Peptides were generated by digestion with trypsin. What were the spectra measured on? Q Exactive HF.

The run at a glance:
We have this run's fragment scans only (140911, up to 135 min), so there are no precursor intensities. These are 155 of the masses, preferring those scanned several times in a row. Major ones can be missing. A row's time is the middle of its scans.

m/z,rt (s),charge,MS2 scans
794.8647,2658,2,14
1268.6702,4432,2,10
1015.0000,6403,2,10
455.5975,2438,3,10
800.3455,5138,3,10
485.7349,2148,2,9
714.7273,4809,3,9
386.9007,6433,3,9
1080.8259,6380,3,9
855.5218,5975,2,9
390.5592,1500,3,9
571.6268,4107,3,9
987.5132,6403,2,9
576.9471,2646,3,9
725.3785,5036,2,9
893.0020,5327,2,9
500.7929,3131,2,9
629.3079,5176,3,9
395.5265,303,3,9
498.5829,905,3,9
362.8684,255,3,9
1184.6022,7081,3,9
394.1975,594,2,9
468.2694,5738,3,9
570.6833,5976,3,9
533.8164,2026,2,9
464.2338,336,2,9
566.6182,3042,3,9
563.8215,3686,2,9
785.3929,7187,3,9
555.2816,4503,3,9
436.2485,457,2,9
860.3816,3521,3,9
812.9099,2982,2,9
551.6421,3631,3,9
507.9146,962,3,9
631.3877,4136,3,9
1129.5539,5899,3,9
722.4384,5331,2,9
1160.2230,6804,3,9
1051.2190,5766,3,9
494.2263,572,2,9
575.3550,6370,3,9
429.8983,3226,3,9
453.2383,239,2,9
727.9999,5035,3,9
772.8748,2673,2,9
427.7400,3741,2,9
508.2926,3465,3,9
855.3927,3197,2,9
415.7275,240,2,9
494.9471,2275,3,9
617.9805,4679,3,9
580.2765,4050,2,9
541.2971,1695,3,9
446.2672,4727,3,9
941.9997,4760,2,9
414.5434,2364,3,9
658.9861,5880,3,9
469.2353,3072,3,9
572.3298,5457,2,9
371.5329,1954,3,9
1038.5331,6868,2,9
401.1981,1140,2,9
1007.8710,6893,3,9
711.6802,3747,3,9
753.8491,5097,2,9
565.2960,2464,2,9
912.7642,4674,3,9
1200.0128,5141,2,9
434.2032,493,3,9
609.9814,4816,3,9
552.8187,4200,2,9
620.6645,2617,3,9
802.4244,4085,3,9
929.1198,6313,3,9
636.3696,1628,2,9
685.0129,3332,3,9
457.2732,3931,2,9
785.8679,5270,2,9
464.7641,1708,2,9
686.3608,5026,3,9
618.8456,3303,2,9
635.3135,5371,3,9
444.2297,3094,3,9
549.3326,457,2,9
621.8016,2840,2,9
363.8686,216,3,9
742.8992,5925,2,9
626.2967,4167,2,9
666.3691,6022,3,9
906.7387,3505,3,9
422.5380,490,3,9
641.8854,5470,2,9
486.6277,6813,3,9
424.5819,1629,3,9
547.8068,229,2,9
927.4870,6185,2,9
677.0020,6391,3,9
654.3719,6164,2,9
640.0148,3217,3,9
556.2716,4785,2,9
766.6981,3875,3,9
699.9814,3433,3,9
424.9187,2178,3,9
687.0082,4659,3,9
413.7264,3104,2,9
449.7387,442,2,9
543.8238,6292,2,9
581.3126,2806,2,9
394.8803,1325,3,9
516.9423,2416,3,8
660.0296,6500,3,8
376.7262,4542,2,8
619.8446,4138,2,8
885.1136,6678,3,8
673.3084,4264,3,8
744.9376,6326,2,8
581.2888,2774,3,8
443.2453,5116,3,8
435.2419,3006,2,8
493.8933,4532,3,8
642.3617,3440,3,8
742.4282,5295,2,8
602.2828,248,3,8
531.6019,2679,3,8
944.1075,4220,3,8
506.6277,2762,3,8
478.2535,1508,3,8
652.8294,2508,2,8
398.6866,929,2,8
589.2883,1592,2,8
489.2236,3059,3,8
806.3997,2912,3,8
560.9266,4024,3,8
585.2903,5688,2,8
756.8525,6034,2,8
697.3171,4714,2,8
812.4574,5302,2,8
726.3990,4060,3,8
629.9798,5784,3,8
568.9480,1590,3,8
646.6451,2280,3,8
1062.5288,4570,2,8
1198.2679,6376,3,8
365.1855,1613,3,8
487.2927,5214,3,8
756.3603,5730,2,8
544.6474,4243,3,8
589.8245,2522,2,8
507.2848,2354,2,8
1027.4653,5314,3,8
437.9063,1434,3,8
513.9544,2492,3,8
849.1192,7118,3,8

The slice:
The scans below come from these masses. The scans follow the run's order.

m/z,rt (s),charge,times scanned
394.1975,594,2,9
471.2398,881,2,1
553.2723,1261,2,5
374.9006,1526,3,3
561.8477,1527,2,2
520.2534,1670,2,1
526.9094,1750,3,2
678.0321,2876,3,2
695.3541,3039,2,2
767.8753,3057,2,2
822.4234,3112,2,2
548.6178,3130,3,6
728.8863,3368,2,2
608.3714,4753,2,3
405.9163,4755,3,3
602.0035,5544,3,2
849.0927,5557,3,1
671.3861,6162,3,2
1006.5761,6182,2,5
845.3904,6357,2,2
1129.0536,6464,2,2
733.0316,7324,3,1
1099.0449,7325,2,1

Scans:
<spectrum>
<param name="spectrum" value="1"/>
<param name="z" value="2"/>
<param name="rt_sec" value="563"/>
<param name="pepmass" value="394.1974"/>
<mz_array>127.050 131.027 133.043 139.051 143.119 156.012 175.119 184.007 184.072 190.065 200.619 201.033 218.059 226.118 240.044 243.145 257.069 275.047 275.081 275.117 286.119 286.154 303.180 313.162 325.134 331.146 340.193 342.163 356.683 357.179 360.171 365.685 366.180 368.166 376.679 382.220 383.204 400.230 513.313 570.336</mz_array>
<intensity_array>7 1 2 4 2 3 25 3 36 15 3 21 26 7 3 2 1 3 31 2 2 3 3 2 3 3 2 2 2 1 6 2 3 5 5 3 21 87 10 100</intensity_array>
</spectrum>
Peptide call: GC(cam)GIPNR(me)
Confidence: 70%
Annotated peaks: {"133.043": "C(cam) immonium", "190.065": "a2", "218.059": "b2", "257.069": "b3-H2O", "275.081": "b3", "286.154": "y2-NH3", "303.180": "y2", "331.146": "internal C(cam)GI", "365.685": "y6(2+)", "382.220": "y3-H2O", "383.204": "y3-NH3", "400.230": "y3", "513.313": "y4", "570.336": "y5"}

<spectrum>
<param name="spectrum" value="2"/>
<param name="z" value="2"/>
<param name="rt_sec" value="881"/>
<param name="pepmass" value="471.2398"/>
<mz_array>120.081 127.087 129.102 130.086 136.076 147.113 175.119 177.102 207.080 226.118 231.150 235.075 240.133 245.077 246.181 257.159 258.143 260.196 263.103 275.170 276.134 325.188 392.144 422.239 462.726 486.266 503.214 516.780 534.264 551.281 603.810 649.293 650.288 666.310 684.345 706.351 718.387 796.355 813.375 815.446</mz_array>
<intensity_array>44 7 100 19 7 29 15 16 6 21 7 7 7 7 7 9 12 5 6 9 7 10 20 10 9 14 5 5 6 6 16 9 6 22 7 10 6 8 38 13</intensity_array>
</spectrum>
Peptide call: KFDEFQK
Confidence: 98%
Annotated peaks: {"120.081": "F immonium", "129.102": "y1-H2O", "130.086": "y1-NH3", "147.113": "y1", "245.077": "internal DE", "257.159": "y2-H2O", "258.143": "y2-NH3", "263.103": "internal FD", "275.170": "y2", "276.134": "internal FQ", "392.144": "internal FDE", "422.239": "y3", "462.726": "parent-NH3(2+)", "503.214": "b4-NH3", "551.281": "y4", "649.293": "b5-H2O", "666.310": "y5", "796.355": "y6-NH3", "813.375": "y6"}

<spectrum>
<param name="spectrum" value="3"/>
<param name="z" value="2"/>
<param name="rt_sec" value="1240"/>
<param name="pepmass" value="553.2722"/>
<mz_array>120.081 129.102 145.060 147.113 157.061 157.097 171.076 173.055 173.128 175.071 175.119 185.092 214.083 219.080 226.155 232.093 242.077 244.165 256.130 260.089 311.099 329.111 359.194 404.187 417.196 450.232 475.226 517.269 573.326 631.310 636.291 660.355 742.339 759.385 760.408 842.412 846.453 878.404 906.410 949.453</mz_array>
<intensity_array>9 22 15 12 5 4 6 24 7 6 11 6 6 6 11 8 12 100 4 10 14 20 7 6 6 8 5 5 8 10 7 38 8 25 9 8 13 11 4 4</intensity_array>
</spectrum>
Peptide call: DGSSVSTIDPK
Confidence: 99%
Annotated peaks: {"129.102": "y1-H2O", "145.060": "a2", "147.113": "y1", "157.061": "internal SS-H2O", "173.055": "b2", "175.071": "internal SS", "226.155": "y2-H2O", "232.093": "a3", "242.077": "b3-H2O", "244.165": "y2", "260.089": "b3", "329.111": "b4-H2O", "359.194": "y3", "417.196": "internal STID", "573.326": "y5", "660.355": "y6", "846.453": "y8"}
Likely interfering peptide: VTM(ox)QNLNDR/2 at m/z 553.77, with y1 175.119, y3 404.187, y4 517.269, y5 631.310, y7 906.410

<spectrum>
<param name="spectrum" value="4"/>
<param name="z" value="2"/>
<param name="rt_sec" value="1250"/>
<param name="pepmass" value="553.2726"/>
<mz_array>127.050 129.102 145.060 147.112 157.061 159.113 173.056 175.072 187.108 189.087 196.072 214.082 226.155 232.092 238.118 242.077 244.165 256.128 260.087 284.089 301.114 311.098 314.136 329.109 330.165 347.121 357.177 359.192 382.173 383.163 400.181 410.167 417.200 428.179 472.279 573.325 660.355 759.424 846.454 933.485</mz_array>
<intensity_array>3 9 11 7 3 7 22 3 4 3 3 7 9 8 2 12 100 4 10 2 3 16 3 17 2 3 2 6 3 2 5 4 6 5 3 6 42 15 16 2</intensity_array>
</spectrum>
Same precursor as scan 3 and at about the same time. Shared peaks include scan 3's b2, b3, y1, y2, y3, y5, y6 and y8.
Peptide call: DGSSVSTIDPK
Confidence: 99%
Annotated peaks: {"129.102": "y1-H2O", "145.060": "a2", "147.112": "y1", "157.061": "internal SS-H2O", "159.113": "internal SV-CO", "173.056": "b2", "175.072": "internal SS", "187.108": "internal SV", "189.087": "internal ST", "226.155": "y2-H2O", "232.092": "a3", "242.077": "b3-H2O", "244.165": "y2", "260.087": "b3", "329.109": "b4-H2O", "330.165": "internal TID", "347.121": "b4", "359.192": "y3", "417.200": "internal STID", "428.179": "b5-H2O", "472.279": "y4", "573.325": "y5", "660.355": "y6", "759.424": "y7", "846.454": "y8", "933.485": "y9"}

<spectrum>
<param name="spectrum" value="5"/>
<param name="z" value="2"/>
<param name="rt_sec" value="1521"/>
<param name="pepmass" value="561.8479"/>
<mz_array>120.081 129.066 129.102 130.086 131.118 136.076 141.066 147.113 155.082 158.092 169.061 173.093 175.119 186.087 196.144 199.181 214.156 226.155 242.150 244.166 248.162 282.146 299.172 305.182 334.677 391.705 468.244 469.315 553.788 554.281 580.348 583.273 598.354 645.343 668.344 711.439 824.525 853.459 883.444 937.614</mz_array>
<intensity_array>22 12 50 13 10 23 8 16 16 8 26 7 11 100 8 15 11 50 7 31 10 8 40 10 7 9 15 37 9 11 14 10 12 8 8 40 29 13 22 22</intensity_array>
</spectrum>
Peptide call: GQLLIEPKPK
Confidence: 99%
Annotated peaks: {"129.102": "y1-H2O", "130.086": "y1-NH3", "147.113": "y1", "158.092": "a2", "169.061": "b2-NH3", "186.087": "b2", "214.156": "internal QL-CO", "226.155": "y2-H2O", "242.150": "internal QL", "244.166": "y2", "282.146": "b3-NH3", "299.172": "b3", "469.315": "y4", "580.348": "y5-H2O", "598.354": "y5", "711.439": "y6", "824.525": "y7", "937.614": "y8"}

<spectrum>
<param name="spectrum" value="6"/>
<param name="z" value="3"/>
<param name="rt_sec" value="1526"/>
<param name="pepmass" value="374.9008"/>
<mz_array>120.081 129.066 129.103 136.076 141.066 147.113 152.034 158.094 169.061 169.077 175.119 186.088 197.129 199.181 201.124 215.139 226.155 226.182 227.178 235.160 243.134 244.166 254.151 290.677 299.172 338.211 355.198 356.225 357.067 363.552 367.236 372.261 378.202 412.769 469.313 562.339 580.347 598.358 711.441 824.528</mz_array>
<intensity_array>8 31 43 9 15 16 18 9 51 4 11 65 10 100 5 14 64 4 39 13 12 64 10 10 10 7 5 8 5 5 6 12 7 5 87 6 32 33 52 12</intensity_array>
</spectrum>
The same neutral mass as scan 5, at another charge and at about the same time. Shared peaks include that scan's b2, b3, y1, y2, y4, y5, y6 and y7.
Peptide call: GQLLIEPKPK
Confidence: 99%
Annotated peaks: {"129.103": "y1-H2O", "147.113": "y1", "158.094": "a2", "169.061": "b2-NH3", "186.088": "b2", "199.181": "internal LL-CO", "215.139": "internal IE-CO", "226.155": "y2-H2O", "227.178": "internal LL", "235.160": "y4(2+)", "243.134": "internal IE", "244.166": "y2", "290.677": "y5-H2O(2+)", "299.172": "b3", "355.198": "internal EPK", "356.225": "y6(2+)", "372.261": "y3", "412.769": "y7(2+)", "469.313": "y4", "580.347": "y5-H2O", "598.358": "y5", "711.441": "y6", "824.528": "y7"}

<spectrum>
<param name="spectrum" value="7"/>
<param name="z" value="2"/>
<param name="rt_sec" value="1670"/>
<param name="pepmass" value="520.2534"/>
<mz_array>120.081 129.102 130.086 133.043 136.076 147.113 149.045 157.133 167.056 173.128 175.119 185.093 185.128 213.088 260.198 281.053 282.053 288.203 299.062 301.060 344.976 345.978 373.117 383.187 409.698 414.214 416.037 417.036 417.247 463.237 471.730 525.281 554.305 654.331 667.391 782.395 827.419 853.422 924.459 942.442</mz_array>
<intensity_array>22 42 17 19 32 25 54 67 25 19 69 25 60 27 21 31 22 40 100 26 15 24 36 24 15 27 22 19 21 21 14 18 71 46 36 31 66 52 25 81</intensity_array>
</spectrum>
Peptide call: PDC(cam)LHELR
Confidence: 99%
Annotated peaks: {"133.043": "C(cam) immonium", "175.119": "y1", "185.093": "a2", "213.088": "b2", "288.203": "y2", "373.117": "b3", "414.214": "y6(2+)", "417.247": "y3", "471.730": "y7(2+)", "554.305": "y4", "667.391": "y5", "827.419": "y6", "942.442": "y7"}

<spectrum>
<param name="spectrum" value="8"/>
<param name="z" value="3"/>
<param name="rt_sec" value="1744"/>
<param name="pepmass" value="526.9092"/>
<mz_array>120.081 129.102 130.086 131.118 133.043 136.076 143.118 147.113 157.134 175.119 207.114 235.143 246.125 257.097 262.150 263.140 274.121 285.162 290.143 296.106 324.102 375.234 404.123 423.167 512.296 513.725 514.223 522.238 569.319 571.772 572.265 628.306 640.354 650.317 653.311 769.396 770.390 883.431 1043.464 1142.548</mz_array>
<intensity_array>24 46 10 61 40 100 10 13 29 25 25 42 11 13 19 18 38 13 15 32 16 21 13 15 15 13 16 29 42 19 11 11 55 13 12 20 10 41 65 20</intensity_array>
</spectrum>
Peptide call: LC(cam)YVC(cam)NEAGHISR
Confidence: 99%
Annotated peaks: {"133.043": "C(cam) immonium", "136.076": "Y immonium", "175.119": "y1", "235.143": "internal YV-CO", "246.125": "a2", "262.150": "y2", "263.140": "internal YV", "274.121": "b2", "285.162": "y5(2+)", "296.106": "internal C(cam)Y-CO", "324.102": "internal C(cam)Y", "375.234": "y3", "404.123": "internal C(cam)NE", "423.167": "internal C(cam)YV", "512.296": "y4", "513.725": "y9-NH3(2+)", "514.223": "y9-NH3(2+) 13C", "522.238": "y9(2+)", "569.319": "y5", "571.772": "y10(2+)", "640.354": "y6", "653.311": "y11(2+)", "769.396": "y7", "883.431": "y8", "1043.464": "y9", "1142.548": "y10"}

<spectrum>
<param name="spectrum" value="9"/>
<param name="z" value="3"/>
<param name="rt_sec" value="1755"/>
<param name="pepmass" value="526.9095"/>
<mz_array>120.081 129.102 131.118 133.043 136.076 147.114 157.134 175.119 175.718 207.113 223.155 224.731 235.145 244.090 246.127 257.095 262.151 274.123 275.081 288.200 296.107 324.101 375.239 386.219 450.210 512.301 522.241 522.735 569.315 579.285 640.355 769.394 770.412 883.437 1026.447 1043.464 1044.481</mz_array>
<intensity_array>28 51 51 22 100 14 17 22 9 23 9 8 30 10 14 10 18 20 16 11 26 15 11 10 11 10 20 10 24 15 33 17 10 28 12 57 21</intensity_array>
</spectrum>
Same precursor as scan 8 and at about the same time. The peaks in common include scan 8's y3, y4, y5, y6, y7, y8, y9 and y9(2+).
Peptide call: LC(cam)YVC(cam)NEAGHISR
Confidence: 99%
Annotated peaks: {"133.043": "C(cam) immonium", "136.076": "Y immonium", "175.119": "y1", "246.127": "a2", "262.151": "y2", "274.123": "b2", "275.081": "internal C(cam)N", "296.107": "internal C(cam)Y-CO", "324.101": "internal C(cam)Y", "375.239": "y3", "512.301": "y4", "522.241": "y9(2+)", "569.315": "y5", "640.355": "y6", "769.394": "y7", "883.437": "y8", "1026.447": "y9-NH3", "1043.464": "y9"}

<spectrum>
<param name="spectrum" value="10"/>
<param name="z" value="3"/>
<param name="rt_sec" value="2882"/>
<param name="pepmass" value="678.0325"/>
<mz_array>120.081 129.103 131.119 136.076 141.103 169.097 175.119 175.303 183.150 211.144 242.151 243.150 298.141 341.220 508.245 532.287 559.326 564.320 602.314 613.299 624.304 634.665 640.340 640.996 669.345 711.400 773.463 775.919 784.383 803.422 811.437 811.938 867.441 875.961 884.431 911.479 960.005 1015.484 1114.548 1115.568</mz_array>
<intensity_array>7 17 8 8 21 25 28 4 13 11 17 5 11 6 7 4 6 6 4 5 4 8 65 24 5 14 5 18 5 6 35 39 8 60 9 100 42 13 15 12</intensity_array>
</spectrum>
Peptide call: LPAEAESYRLETIAQGKR
Confidence: 99%
Annotated peaks: {"136.076": "Y immonium", "141.103": "internal PA-CO", "169.097": "internal PA", "175.119": "y1", "183.150": "a2", "211.144": "b2", "298.141": "internal PAE", "559.326": "y5", "640.340": "y17(3+)", "711.400": "y12(2+)", "773.463": "y7", "775.919": "y13(2+)", "811.437": "y14(2+)", "811.938": "y14(2+) 13C", "867.441": "y15-NH3(2+)", "875.961": "y15(2+)", "911.479": "y16(2+)", "960.005": "y17(2+)"}

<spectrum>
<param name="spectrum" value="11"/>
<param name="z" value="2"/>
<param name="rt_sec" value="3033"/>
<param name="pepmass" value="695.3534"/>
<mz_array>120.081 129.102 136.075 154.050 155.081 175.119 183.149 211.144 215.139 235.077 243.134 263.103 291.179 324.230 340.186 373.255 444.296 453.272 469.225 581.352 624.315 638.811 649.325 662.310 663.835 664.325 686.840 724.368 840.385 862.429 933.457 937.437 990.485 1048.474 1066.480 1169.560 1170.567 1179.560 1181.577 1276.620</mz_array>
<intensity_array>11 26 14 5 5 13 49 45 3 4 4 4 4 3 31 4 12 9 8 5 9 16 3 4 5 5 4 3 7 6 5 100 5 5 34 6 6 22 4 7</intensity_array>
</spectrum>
Peptide call: IPIEPSESFQSR
Confidence: 99%
Annotated peaks: {"120.081": "F immonium", "175.119": "y1", "183.149": "a2", "211.144": "b2", "215.139": "internal IE-CO", "243.134": "internal IE", "324.230": "b3", "340.186": "internal PIE", "453.272": "b4", "469.225": "y8(2+)", "624.315": "y5", "638.811": "y11(2+)", "686.840": "parent-NH3(2+)", "840.385": "y7", "937.437": "y8", "1048.474": "y9-H2O", "1066.480": "y9", "1179.560": "y10", "1276.620": "y11"}

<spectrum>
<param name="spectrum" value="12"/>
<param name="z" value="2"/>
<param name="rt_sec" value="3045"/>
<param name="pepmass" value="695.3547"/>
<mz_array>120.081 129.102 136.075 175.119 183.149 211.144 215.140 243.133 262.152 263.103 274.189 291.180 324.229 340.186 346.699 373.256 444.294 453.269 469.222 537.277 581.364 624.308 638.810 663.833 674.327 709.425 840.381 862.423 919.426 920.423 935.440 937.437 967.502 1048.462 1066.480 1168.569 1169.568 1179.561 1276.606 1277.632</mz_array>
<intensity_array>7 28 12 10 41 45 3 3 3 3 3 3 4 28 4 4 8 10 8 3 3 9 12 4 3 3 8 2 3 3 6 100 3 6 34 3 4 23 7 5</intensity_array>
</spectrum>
The same precursor as scan 11 and at about the same time. Recurring here: scan 11's y5, y7, y8, y8(2+), y9, y10, y11 and y11(2+).
Peptide call: IPIEPSESFQSR
Confidence: 99%
Annotated peaks: {"120.081": "F immonium", "175.119": "y1", "183.149": "a2", "211.144": "b2", "215.140": "internal IE-CO", "243.133": "internal IE", "262.152": "y2", "324.229": "b3", "340.186": "internal PIE", "453.269": "b4", "469.222": "y8(2+)", "537.277": "y4", "624.308": "y5", "638.810": "y11(2+)", "840.381": "y7", "919.426": "y8-H2O", "937.437": "y8", "1048.462": "y9-H2O", "1066.480": "y9", "1179.561": "y10", "1276.606": "y11"}

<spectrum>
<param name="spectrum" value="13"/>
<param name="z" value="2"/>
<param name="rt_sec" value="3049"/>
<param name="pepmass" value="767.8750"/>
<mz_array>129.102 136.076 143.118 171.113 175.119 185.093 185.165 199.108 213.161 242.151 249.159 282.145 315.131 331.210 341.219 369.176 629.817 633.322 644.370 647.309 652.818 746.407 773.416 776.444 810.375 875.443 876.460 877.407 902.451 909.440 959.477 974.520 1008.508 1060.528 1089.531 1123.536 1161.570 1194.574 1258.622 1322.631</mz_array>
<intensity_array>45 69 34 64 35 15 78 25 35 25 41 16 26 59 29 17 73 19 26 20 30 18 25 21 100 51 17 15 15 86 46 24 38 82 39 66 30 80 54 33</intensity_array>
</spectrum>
Peptide call: AVAGM(ox)DVELTVEER
Confidence: 99%
Annotated peaks: {"143.118": "a2", "171.113": "b2", "175.119": "y1", "242.151": "b3", "633.322": "y5", "647.309": "y11(2+)", "746.407": "y6", "875.443": "y7", "974.520": "y8", "1089.531": "y9"}

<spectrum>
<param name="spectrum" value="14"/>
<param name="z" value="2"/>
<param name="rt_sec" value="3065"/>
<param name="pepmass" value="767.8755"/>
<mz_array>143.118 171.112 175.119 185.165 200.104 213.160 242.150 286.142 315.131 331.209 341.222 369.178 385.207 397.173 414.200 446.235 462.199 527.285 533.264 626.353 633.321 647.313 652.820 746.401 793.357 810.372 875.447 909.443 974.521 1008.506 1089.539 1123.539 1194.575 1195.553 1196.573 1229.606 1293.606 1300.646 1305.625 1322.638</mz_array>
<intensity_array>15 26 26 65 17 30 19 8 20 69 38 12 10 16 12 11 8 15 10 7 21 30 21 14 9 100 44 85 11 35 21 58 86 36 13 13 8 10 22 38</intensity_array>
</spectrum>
Same precursor as scan 13 and at about the same time. The peaks in common include that scan's b3, y1, y5, y6, y7, y8, y9 and y11(2+).
Peptide call: AVAGM(ox)DVELTVEER
Confidence: 99%
Annotated peaks: {"143.118": "a2", "171.112": "b2", "175.119": "y1", "242.150": "b3", "633.321": "y5", "647.313": "y11(2+)", "746.401": "y6", "875.447": "y7", "974.521": "y8", "1089.539": "y9", "1229.606": "y11-CH4SO", "1293.606": "y11", "1300.646": "y12-CH4SO"}

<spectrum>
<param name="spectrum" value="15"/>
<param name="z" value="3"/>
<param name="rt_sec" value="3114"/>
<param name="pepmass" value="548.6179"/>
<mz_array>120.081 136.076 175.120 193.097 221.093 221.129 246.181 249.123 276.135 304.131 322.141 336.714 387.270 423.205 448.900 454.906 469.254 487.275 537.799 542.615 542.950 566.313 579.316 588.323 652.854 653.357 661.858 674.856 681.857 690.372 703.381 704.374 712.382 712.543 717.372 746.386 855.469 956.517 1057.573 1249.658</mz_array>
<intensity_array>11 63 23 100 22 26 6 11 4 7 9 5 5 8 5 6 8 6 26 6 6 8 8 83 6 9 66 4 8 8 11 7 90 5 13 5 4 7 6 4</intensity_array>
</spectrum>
Peptide call: GYTFTTTAEREIVR
Confidence: 99%
Annotated peaks: {"120.081": "F immonium", "136.076": "Y immonium", "175.120": "y1", "193.097": "a2", "221.093": "b2", "221.129": "internal TF-CO", "249.123": "internal TF", "304.131": "b3-H2O", "322.141": "b3", "336.714": "y5(2+)", "387.270": "y3", "487.275": "y8(2+)", "537.799": "y9(2+)", "542.615": "parent-H2O(3+)", "542.950": "parent-H2O(3+) 13C", "579.316": "y10-H2O(2+)", "588.323": "y10(2+)", "652.854": "y11-H2O(2+)", "653.357": "y11-H2O(2+) 13C", "661.858": "y11(2+)", "703.381": "y12-H2O(2+)", "712.382": "y12(2+)", "855.469": "y7-NH3", "956.517": "y8-NH3", "1057.573": "y9-NH3"}

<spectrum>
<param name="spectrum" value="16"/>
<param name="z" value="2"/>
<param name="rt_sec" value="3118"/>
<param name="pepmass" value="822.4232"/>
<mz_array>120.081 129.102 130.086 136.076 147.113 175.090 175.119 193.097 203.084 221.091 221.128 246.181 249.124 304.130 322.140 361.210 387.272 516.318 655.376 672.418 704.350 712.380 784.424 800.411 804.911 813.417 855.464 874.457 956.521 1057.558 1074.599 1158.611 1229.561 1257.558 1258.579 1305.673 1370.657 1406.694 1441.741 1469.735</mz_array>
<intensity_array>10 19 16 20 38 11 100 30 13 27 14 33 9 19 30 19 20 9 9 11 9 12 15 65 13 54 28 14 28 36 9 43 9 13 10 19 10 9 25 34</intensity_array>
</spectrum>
The same neutral mass as scan 15, in a different charge state and at about the same time. Recurring here: scan 15's b2, b3, y1, y3 and y12(2+).
Peptide call: GYTFTTTAEREIVR
Confidence: 99%
Annotated peaks: {"120.081": "F immonium", "136.076": "Y immonium", "175.119": "y1", "193.097": "a2", "203.084": "b2-H2O", "221.091": "b2", "221.128": "internal TF-CO", "249.124": "internal TF", "304.130": "b3-H2O", "322.140": "b3", "387.272": "y3", "516.318": "y4", "655.376": "y5-NH3", "672.418": "y5", "712.380": "y12(2+)", "784.424": "y6-NH3", "813.417": "parent-H2O(2+)", "855.464": "y7-NH3", "956.521": "y8-NH3", "1057.558": "y9-NH3", "1074.599": "y9", "1158.611": "y10-NH3", "1257.558": "b11", "1305.673": "y11-NH3", "1370.657": "b12", "1441.741": "a13", "1469.735": "b13"}

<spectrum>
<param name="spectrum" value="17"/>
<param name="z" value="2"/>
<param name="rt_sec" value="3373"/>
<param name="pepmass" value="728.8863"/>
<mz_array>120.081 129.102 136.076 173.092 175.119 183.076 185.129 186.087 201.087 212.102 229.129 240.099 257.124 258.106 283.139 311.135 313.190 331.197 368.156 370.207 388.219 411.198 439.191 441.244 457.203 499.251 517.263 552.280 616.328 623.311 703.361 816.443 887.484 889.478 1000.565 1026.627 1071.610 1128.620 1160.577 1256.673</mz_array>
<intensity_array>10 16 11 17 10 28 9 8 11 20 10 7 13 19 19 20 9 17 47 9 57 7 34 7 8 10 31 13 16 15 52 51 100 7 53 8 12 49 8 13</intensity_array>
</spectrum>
Peptide call: EAGAGALAISVEGPSK
Confidence: 99%
Annotated peaks: {"129.102": "y1-H2O", "173.092": "a2", "183.076": "b2-H2O", "185.129": "internal AL", "186.087": "internal GAG", "201.087": "b2", "240.099": "b3-H2O", "257.124": "internal AGAG", "258.106": "b3", "311.135": "b4-H2O", "313.190": "y3-H2O", "331.197": "y3", "368.156": "b5-H2O", "370.207": "y4-H2O", "388.219": "y4", "439.191": "b6-H2O", "457.203": "b6", "499.251": "y5-H2O", "517.263": "y5", "552.280": "b7-H2O", "616.328": "y6", "623.311": "b8-H2O", "703.361": "y7", "816.443": "y8", "887.484": "y9", "1000.565": "y10", "1071.610": "y11", "1128.620": "y12", "1256.673": "y14"}

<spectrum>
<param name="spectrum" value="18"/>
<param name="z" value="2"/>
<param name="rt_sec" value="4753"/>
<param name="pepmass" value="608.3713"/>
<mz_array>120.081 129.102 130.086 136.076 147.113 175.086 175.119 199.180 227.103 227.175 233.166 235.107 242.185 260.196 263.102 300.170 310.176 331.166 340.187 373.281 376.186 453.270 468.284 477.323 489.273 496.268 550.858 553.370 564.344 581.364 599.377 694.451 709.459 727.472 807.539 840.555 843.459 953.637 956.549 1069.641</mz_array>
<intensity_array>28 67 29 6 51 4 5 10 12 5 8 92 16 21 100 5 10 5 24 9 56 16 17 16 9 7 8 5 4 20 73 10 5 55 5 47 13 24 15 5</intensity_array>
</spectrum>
Peptide call: DFLLKPEILK
Confidence: 99%
Annotated peaks: {"120.081": "F immonium", "129.102": "y1-H2O", "130.086": "y1-NH3", "147.113": "y1", "199.180": "internal LL-CO", "227.103": "internal PE", "227.175": "internal LL", "235.107": "a2", "242.185": "y2-H2O", "260.196": "y2", "263.102": "b2", "340.187": "internal PEI", "373.281": "y3", "376.186": "b3", "453.270": "internal PEIL", "468.284": "internal LKPE", "477.323": "y8(2+)", "489.273": "b4", "550.858": "y9(2+)", "581.364": "y5-H2O", "599.377": "y5", "709.459": "y6-H2O", "727.472": "y6", "840.555": "y7", "843.459": "b7", "953.637": "y8", "956.549": "b8"}

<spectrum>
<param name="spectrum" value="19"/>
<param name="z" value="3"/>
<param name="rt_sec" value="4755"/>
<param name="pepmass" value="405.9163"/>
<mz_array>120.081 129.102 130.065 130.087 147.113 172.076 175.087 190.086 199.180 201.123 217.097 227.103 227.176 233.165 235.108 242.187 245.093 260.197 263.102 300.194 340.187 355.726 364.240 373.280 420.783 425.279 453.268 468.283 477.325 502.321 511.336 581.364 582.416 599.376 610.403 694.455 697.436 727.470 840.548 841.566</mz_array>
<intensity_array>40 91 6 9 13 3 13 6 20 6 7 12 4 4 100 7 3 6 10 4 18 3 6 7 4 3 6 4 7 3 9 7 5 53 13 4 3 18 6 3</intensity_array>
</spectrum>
The same neutral mass as scan 18, at another charge and at about the same time. Recurring here: scan 18's b2, y1, y2, y3, y5, y6, y7 and y8(2+).
Peptide call: DFLLKPEILK
Confidence: 99%
Annotated peaks: {"120.081": "F immonium", "129.102": "y1-H2O", "130.087": "y1-NH3", "147.113": "y1", "199.180": "internal LL-CO", "227.103": "internal PE", "227.176": "internal LL", "235.108": "a2", "242.187": "y2-H2O", "245.093": "b2-H2O", "260.197": "y2", "263.102": "b2", "300.194": "y5(2+)", "340.187": "internal PEI", "355.726": "y6-NH3(2+)", "364.240": "y6(2+)", "373.280": "y3", "420.783": "y7(2+)", "453.268": "internal PEIL", "468.283": "internal LKPE", "477.325": "y8(2+)", "502.321": "y4", "581.364": "y5-H2O", "599.376": "y5", "727.470": "y6", "840.548": "y7"}

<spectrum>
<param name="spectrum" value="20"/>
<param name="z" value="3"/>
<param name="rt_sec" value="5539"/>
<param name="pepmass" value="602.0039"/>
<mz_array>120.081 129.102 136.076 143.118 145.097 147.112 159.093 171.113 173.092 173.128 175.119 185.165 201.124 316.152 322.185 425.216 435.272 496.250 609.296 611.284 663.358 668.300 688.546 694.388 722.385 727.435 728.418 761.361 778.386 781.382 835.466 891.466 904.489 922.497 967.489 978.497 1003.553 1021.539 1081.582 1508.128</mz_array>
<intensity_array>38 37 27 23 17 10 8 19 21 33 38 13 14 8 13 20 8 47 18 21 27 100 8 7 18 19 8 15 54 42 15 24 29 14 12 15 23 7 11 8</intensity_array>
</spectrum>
Peptide call: GLLKIDSVSIDNNIFR
Confidence: 99%
Annotated peaks: {"120.081": "F immonium", "143.118": "a2", "171.113": "b2", "175.119": "y1", "316.152": "internal IDS", "322.185": "y2", "435.272": "y3", "663.358": "y5", "727.435": "b7", "761.361": "y6-NH3", "778.386": "y6", "891.466": "y7", "978.497": "y8"}

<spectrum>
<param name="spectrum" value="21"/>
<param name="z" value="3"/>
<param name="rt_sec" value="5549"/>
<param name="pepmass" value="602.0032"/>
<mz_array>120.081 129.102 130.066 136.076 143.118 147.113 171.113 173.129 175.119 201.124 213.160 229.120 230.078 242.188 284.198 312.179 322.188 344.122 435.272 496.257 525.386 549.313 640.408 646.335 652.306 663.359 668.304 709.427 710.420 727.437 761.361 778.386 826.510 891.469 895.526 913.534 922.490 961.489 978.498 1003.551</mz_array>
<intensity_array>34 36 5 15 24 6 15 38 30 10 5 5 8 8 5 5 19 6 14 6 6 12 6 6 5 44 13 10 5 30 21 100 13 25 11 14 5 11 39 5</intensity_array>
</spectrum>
Same precursor as scan 20 and at about the same time. Recurring here: that scan's b7, y1, y2, y3, y5, y6, y7 and y8.
Peptide call: GLLKIDSVSIDNNIFR
Confidence: 99%
Annotated peaks: {"120.081": "F immonium", "143.118": "a2", "171.113": "b2", "173.129": "internal SI-CO", "175.119": "y1", "201.124": "internal SI", "229.120": "internal ID", "230.078": "internal DN", "242.188": "internal LK", "284.198": "b3", "322.188": "y2", "344.122": "internal DNN", "435.272": "y3", "549.313": "y4", "640.408": "b6", "646.335": "y5-NH3", "663.359": "y5", "709.427": "b7-H2O", "727.437": "b7", "761.361": "y6-NH3", "778.386": "y6", "826.510": "b8", "891.469": "y7", "895.526": "b9-H2O", "913.534": "b9", "978.498": "y8"}

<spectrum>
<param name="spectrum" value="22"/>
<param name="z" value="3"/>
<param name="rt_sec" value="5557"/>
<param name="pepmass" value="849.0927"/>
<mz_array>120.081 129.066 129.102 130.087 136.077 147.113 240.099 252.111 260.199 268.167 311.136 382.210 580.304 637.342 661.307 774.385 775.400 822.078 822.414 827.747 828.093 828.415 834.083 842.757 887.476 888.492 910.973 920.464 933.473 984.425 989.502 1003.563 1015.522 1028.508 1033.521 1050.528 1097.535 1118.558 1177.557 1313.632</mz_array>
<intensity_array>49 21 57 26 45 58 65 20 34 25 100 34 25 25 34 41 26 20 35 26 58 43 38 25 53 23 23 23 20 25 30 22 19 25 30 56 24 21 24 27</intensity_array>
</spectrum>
Peptide call: no confident match

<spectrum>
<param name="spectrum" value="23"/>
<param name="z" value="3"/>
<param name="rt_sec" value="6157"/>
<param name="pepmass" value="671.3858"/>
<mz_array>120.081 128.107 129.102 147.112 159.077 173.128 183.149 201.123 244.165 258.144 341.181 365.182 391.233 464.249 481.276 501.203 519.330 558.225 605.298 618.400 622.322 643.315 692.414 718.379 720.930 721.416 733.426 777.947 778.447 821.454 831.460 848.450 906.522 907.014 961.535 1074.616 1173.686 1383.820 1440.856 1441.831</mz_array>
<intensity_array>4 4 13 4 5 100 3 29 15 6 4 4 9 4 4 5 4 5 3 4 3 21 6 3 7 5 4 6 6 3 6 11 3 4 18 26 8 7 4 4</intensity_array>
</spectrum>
Peptide call: TVTGVNGPLVILDDVKFPK
Confidence: 99%
Annotated peaks: {"120.081": "F immonium", "129.102": "y1-H2O", "147.112": "y1", "159.077": "internal TG", "173.128": "a2", "201.123": "b2", "244.165": "y2", "258.144": "internal VTG", "341.181": "b4-H2O", "391.233": "y3", "481.276": "y8(2+)", "519.330": "y4", "618.400": "y5", "692.414": "y12(2+)", "720.930": "y13(2+)", "733.426": "y6", "777.947": "y14(2+)", "778.447": "y14(2+) 13C", "821.454": "b9-H2O", "848.450": "y7", "906.522": "y17(2+)", "961.535": "y8", "1074.616": "y9", "1173.686": "y10", "1383.820": "y12", "1440.856": "y13"}

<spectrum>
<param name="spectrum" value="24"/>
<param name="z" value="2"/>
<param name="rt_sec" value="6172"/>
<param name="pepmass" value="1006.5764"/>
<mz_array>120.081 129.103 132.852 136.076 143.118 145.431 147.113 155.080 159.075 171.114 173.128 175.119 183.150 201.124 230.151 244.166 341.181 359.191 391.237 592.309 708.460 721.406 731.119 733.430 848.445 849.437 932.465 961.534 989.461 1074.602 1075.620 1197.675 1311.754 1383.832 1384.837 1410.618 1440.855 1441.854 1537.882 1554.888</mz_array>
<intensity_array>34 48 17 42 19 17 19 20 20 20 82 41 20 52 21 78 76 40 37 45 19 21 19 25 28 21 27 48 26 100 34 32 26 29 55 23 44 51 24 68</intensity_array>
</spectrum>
The same neutral mass as scan 23, at another charge and at about the same time. The peaks in common include scan 23's y2, y3, y6, y7, y8, y9, y12 and y13.
Peptide call: TVTGVNGPLVILDDVKFPK
Confidence: 99%
Annotated peaks: {"120.081": "F immonium", "129.103": "y1-H2O", "147.113": "y1", "155.080": "internal GP", "159.075": "internal TG", "173.128": "a2", "201.124": "b2", "244.166": "y2", "341.181": "b4-H2O", "359.191": "b4", "391.237": "y3", "733.430": "y6", "848.445": "y7", "961.534": "y8", "1074.602": "y9", "1383.832": "y12", "1440.855": "y13", "1441.854": "y13 13C", "1537.882": "y14-NH3", "1554.888": "y14"}

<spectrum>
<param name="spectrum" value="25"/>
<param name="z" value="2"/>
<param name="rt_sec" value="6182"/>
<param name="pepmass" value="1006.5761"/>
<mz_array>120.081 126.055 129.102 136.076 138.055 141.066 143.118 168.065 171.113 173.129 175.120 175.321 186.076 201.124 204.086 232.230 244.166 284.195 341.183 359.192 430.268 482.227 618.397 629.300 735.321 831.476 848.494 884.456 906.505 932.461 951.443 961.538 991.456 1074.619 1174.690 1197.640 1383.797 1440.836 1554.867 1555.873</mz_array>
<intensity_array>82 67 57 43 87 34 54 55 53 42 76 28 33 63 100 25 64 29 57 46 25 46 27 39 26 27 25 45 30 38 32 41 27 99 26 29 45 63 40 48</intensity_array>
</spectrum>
Same precursor as scan 24 and at about the same time. The peaks in common include scan 24's b2, b4, y2, y8, y9 and y13.
Peptide call: TVTGVNGPLVILDDVKFPK
Confidence: 90%
Annotated peaks: {"120.081": "F immonium", "129.102": "y1-H2O", "173.129": "a2", "201.124": "b2", "244.166": "y2", "341.183": "b4-H2O", "359.192": "b4", "618.397": "y5", "961.538": "y8", "1074.619": "y9", "1440.836": "y13"}

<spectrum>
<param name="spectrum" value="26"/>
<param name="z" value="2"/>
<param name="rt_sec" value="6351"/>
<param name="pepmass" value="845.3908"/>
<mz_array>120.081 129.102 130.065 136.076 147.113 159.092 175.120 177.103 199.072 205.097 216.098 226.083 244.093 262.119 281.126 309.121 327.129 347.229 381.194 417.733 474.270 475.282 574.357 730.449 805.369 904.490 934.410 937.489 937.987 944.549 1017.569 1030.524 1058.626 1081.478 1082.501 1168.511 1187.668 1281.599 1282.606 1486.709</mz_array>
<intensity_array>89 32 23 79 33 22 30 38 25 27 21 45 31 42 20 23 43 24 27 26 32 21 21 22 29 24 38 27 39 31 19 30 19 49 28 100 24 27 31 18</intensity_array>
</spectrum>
Peptide call: no confident match

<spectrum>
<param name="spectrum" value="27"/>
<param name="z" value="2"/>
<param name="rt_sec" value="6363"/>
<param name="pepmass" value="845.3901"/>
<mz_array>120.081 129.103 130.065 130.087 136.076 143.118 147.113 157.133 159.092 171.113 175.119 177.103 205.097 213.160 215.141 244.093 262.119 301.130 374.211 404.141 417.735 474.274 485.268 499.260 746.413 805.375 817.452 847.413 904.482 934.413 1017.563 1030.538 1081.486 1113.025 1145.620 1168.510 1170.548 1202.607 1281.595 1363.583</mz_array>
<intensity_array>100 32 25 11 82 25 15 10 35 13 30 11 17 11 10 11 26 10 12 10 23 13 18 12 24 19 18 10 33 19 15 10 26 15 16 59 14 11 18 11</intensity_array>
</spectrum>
Peptide call: unassigned

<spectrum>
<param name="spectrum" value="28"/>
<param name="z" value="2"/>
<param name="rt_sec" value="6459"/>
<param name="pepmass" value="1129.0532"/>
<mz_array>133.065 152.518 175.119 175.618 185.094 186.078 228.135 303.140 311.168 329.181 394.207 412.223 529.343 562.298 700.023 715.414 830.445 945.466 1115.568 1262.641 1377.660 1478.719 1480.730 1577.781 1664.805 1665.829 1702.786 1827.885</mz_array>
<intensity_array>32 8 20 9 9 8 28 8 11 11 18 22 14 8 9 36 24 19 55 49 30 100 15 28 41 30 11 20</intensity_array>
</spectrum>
Peptide call: LNTTYSVTDFGLDDGEQLLR
Confidence: 99%
Annotated peaks: {"175.119": "y1", "228.135": "b2", "311.168": "b3-H2O", "329.181": "b3", "412.223": "b4-H2O", "529.343": "y4", "715.414": "y6", "830.445": "y7", "945.466": "y8", "1115.568": "y10", "1262.641": "y11", "1377.660": "y12", "1478.719": "y13", "1577.781": "y14", "1664.805": "y15", "1827.885": "y16"}

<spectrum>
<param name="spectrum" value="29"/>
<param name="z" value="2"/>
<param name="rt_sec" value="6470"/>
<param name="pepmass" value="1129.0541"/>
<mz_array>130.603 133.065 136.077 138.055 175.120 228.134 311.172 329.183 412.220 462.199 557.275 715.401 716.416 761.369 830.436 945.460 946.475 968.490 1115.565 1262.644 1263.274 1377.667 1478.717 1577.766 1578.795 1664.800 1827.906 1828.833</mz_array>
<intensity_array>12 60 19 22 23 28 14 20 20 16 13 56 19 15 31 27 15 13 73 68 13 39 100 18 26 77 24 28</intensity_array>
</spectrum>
Same precursor as scan 28 and at about the same time. The peaks in common include that scan's y8, y10, y11, y12, y13, y14, y15 and y16.
Peptide call: LNTTYSVTDFGLDDGEQLLR
Confidence: 99%
Annotated peaks: {"136.077": "Y immonium", "175.120": "y1", "228.134": "b2", "311.172": "b3-H2O", "329.183": "b3", "412.220": "b4-H2O", "715.401": "y6", "761.369": "b7-H2O", "830.436": "y7", "945.460": "y8", "1115.565": "y10", "1262.644": "y11", "1377.667": "y12", "1478.717": "y13", "1577.766": "y14", "1664.800": "y15", "1827.906": "y16"}

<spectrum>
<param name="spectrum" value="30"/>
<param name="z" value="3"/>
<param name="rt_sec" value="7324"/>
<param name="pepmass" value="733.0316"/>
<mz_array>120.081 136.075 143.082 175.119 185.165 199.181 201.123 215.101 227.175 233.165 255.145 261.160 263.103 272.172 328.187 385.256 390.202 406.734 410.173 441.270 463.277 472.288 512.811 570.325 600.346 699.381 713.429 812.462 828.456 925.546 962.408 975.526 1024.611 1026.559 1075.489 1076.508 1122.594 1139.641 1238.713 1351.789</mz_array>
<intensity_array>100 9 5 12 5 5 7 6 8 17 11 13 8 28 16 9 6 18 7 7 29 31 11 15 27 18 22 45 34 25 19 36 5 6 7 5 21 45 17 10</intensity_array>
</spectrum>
Peptide call: LFEAEEQDLFFDLQSLPR
Confidence: 99%
Annotated peaks: {"120.081": "F immonium", "175.119": "y1", "201.123": "internal SL", "233.165": "a2", "255.145": "y2-NH3", "261.160": "b2", "263.103": "internal FD", "272.172": "y2", "385.256": "y3", "390.202": "b3", "410.173": "internal FFD", "472.288": "y4", "600.346": "y5", "713.429": "y6", "828.456": "y7", "962.408": "b8", "975.526": "y8", "1075.489": "b9", "1122.594": "y9"}

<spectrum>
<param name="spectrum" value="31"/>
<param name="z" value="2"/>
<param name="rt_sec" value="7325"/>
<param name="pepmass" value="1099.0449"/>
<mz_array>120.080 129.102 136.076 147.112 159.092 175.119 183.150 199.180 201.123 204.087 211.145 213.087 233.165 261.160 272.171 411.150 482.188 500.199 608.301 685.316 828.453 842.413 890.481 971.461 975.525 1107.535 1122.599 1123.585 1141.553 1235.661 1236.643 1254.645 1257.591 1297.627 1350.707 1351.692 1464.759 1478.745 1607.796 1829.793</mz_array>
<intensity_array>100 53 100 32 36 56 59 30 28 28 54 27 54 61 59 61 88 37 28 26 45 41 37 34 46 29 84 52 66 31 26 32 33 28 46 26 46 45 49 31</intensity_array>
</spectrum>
The same neutral mass as scan 30, in a different charge state and at about the same time. The peaks in common include scan 30's b2, y1, y2, y7, y8 and y9.
Peptide call: LFEAEEQDLFFDLQSLPR
Confidence: 99%
Annotated peaks: {"120.080": "F immonium", "175.119": "y1", "233.165": "a2", "261.160": "b2", "272.171": "y2", "828.453": "y7", "975.525": "y8", "1122.599": "y9", "1235.661": "y10", "1350.707": "y11", "1478.745": "y12", "1607.796": "y13"}

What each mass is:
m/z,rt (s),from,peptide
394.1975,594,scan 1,GC(cam)GIPNR(me) (uncertain)
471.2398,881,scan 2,KFDEFQK
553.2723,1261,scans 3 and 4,DGSSVSTIDPK
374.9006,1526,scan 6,GQLLIEPKPK
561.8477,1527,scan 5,GQLLIEPKPK
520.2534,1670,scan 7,PDC(cam)LHELR
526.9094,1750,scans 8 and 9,LC(cam)YVC(cam)NEAGHISR
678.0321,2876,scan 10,LPAEAESYRLETIAQGKR
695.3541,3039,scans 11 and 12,IPIEPSESFQSR
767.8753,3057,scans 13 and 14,AVAGM(ox)DVELTVEER
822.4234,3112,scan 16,GYTFTTTAEREIVR
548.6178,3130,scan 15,GYTFTTTAEREIVR
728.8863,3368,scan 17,EAGAGALAISVEGPSK
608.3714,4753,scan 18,DFLLKPEILK
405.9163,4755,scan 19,DFLLKPEILK
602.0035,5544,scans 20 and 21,GLLKIDSVSIDNNIFR
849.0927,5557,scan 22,unlabelled
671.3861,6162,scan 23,TVTGVNGPLVILDDVKFPK
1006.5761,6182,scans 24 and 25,TVTGVNGPLVILDDVKFPK
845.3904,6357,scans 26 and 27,unlabelled
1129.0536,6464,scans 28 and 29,LNTTYSVTDFGLDDGEQLLR
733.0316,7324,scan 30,LFEAEEQDLFFDLQSLPR
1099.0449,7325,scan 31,LFEAEEQDLFFDLQSLPR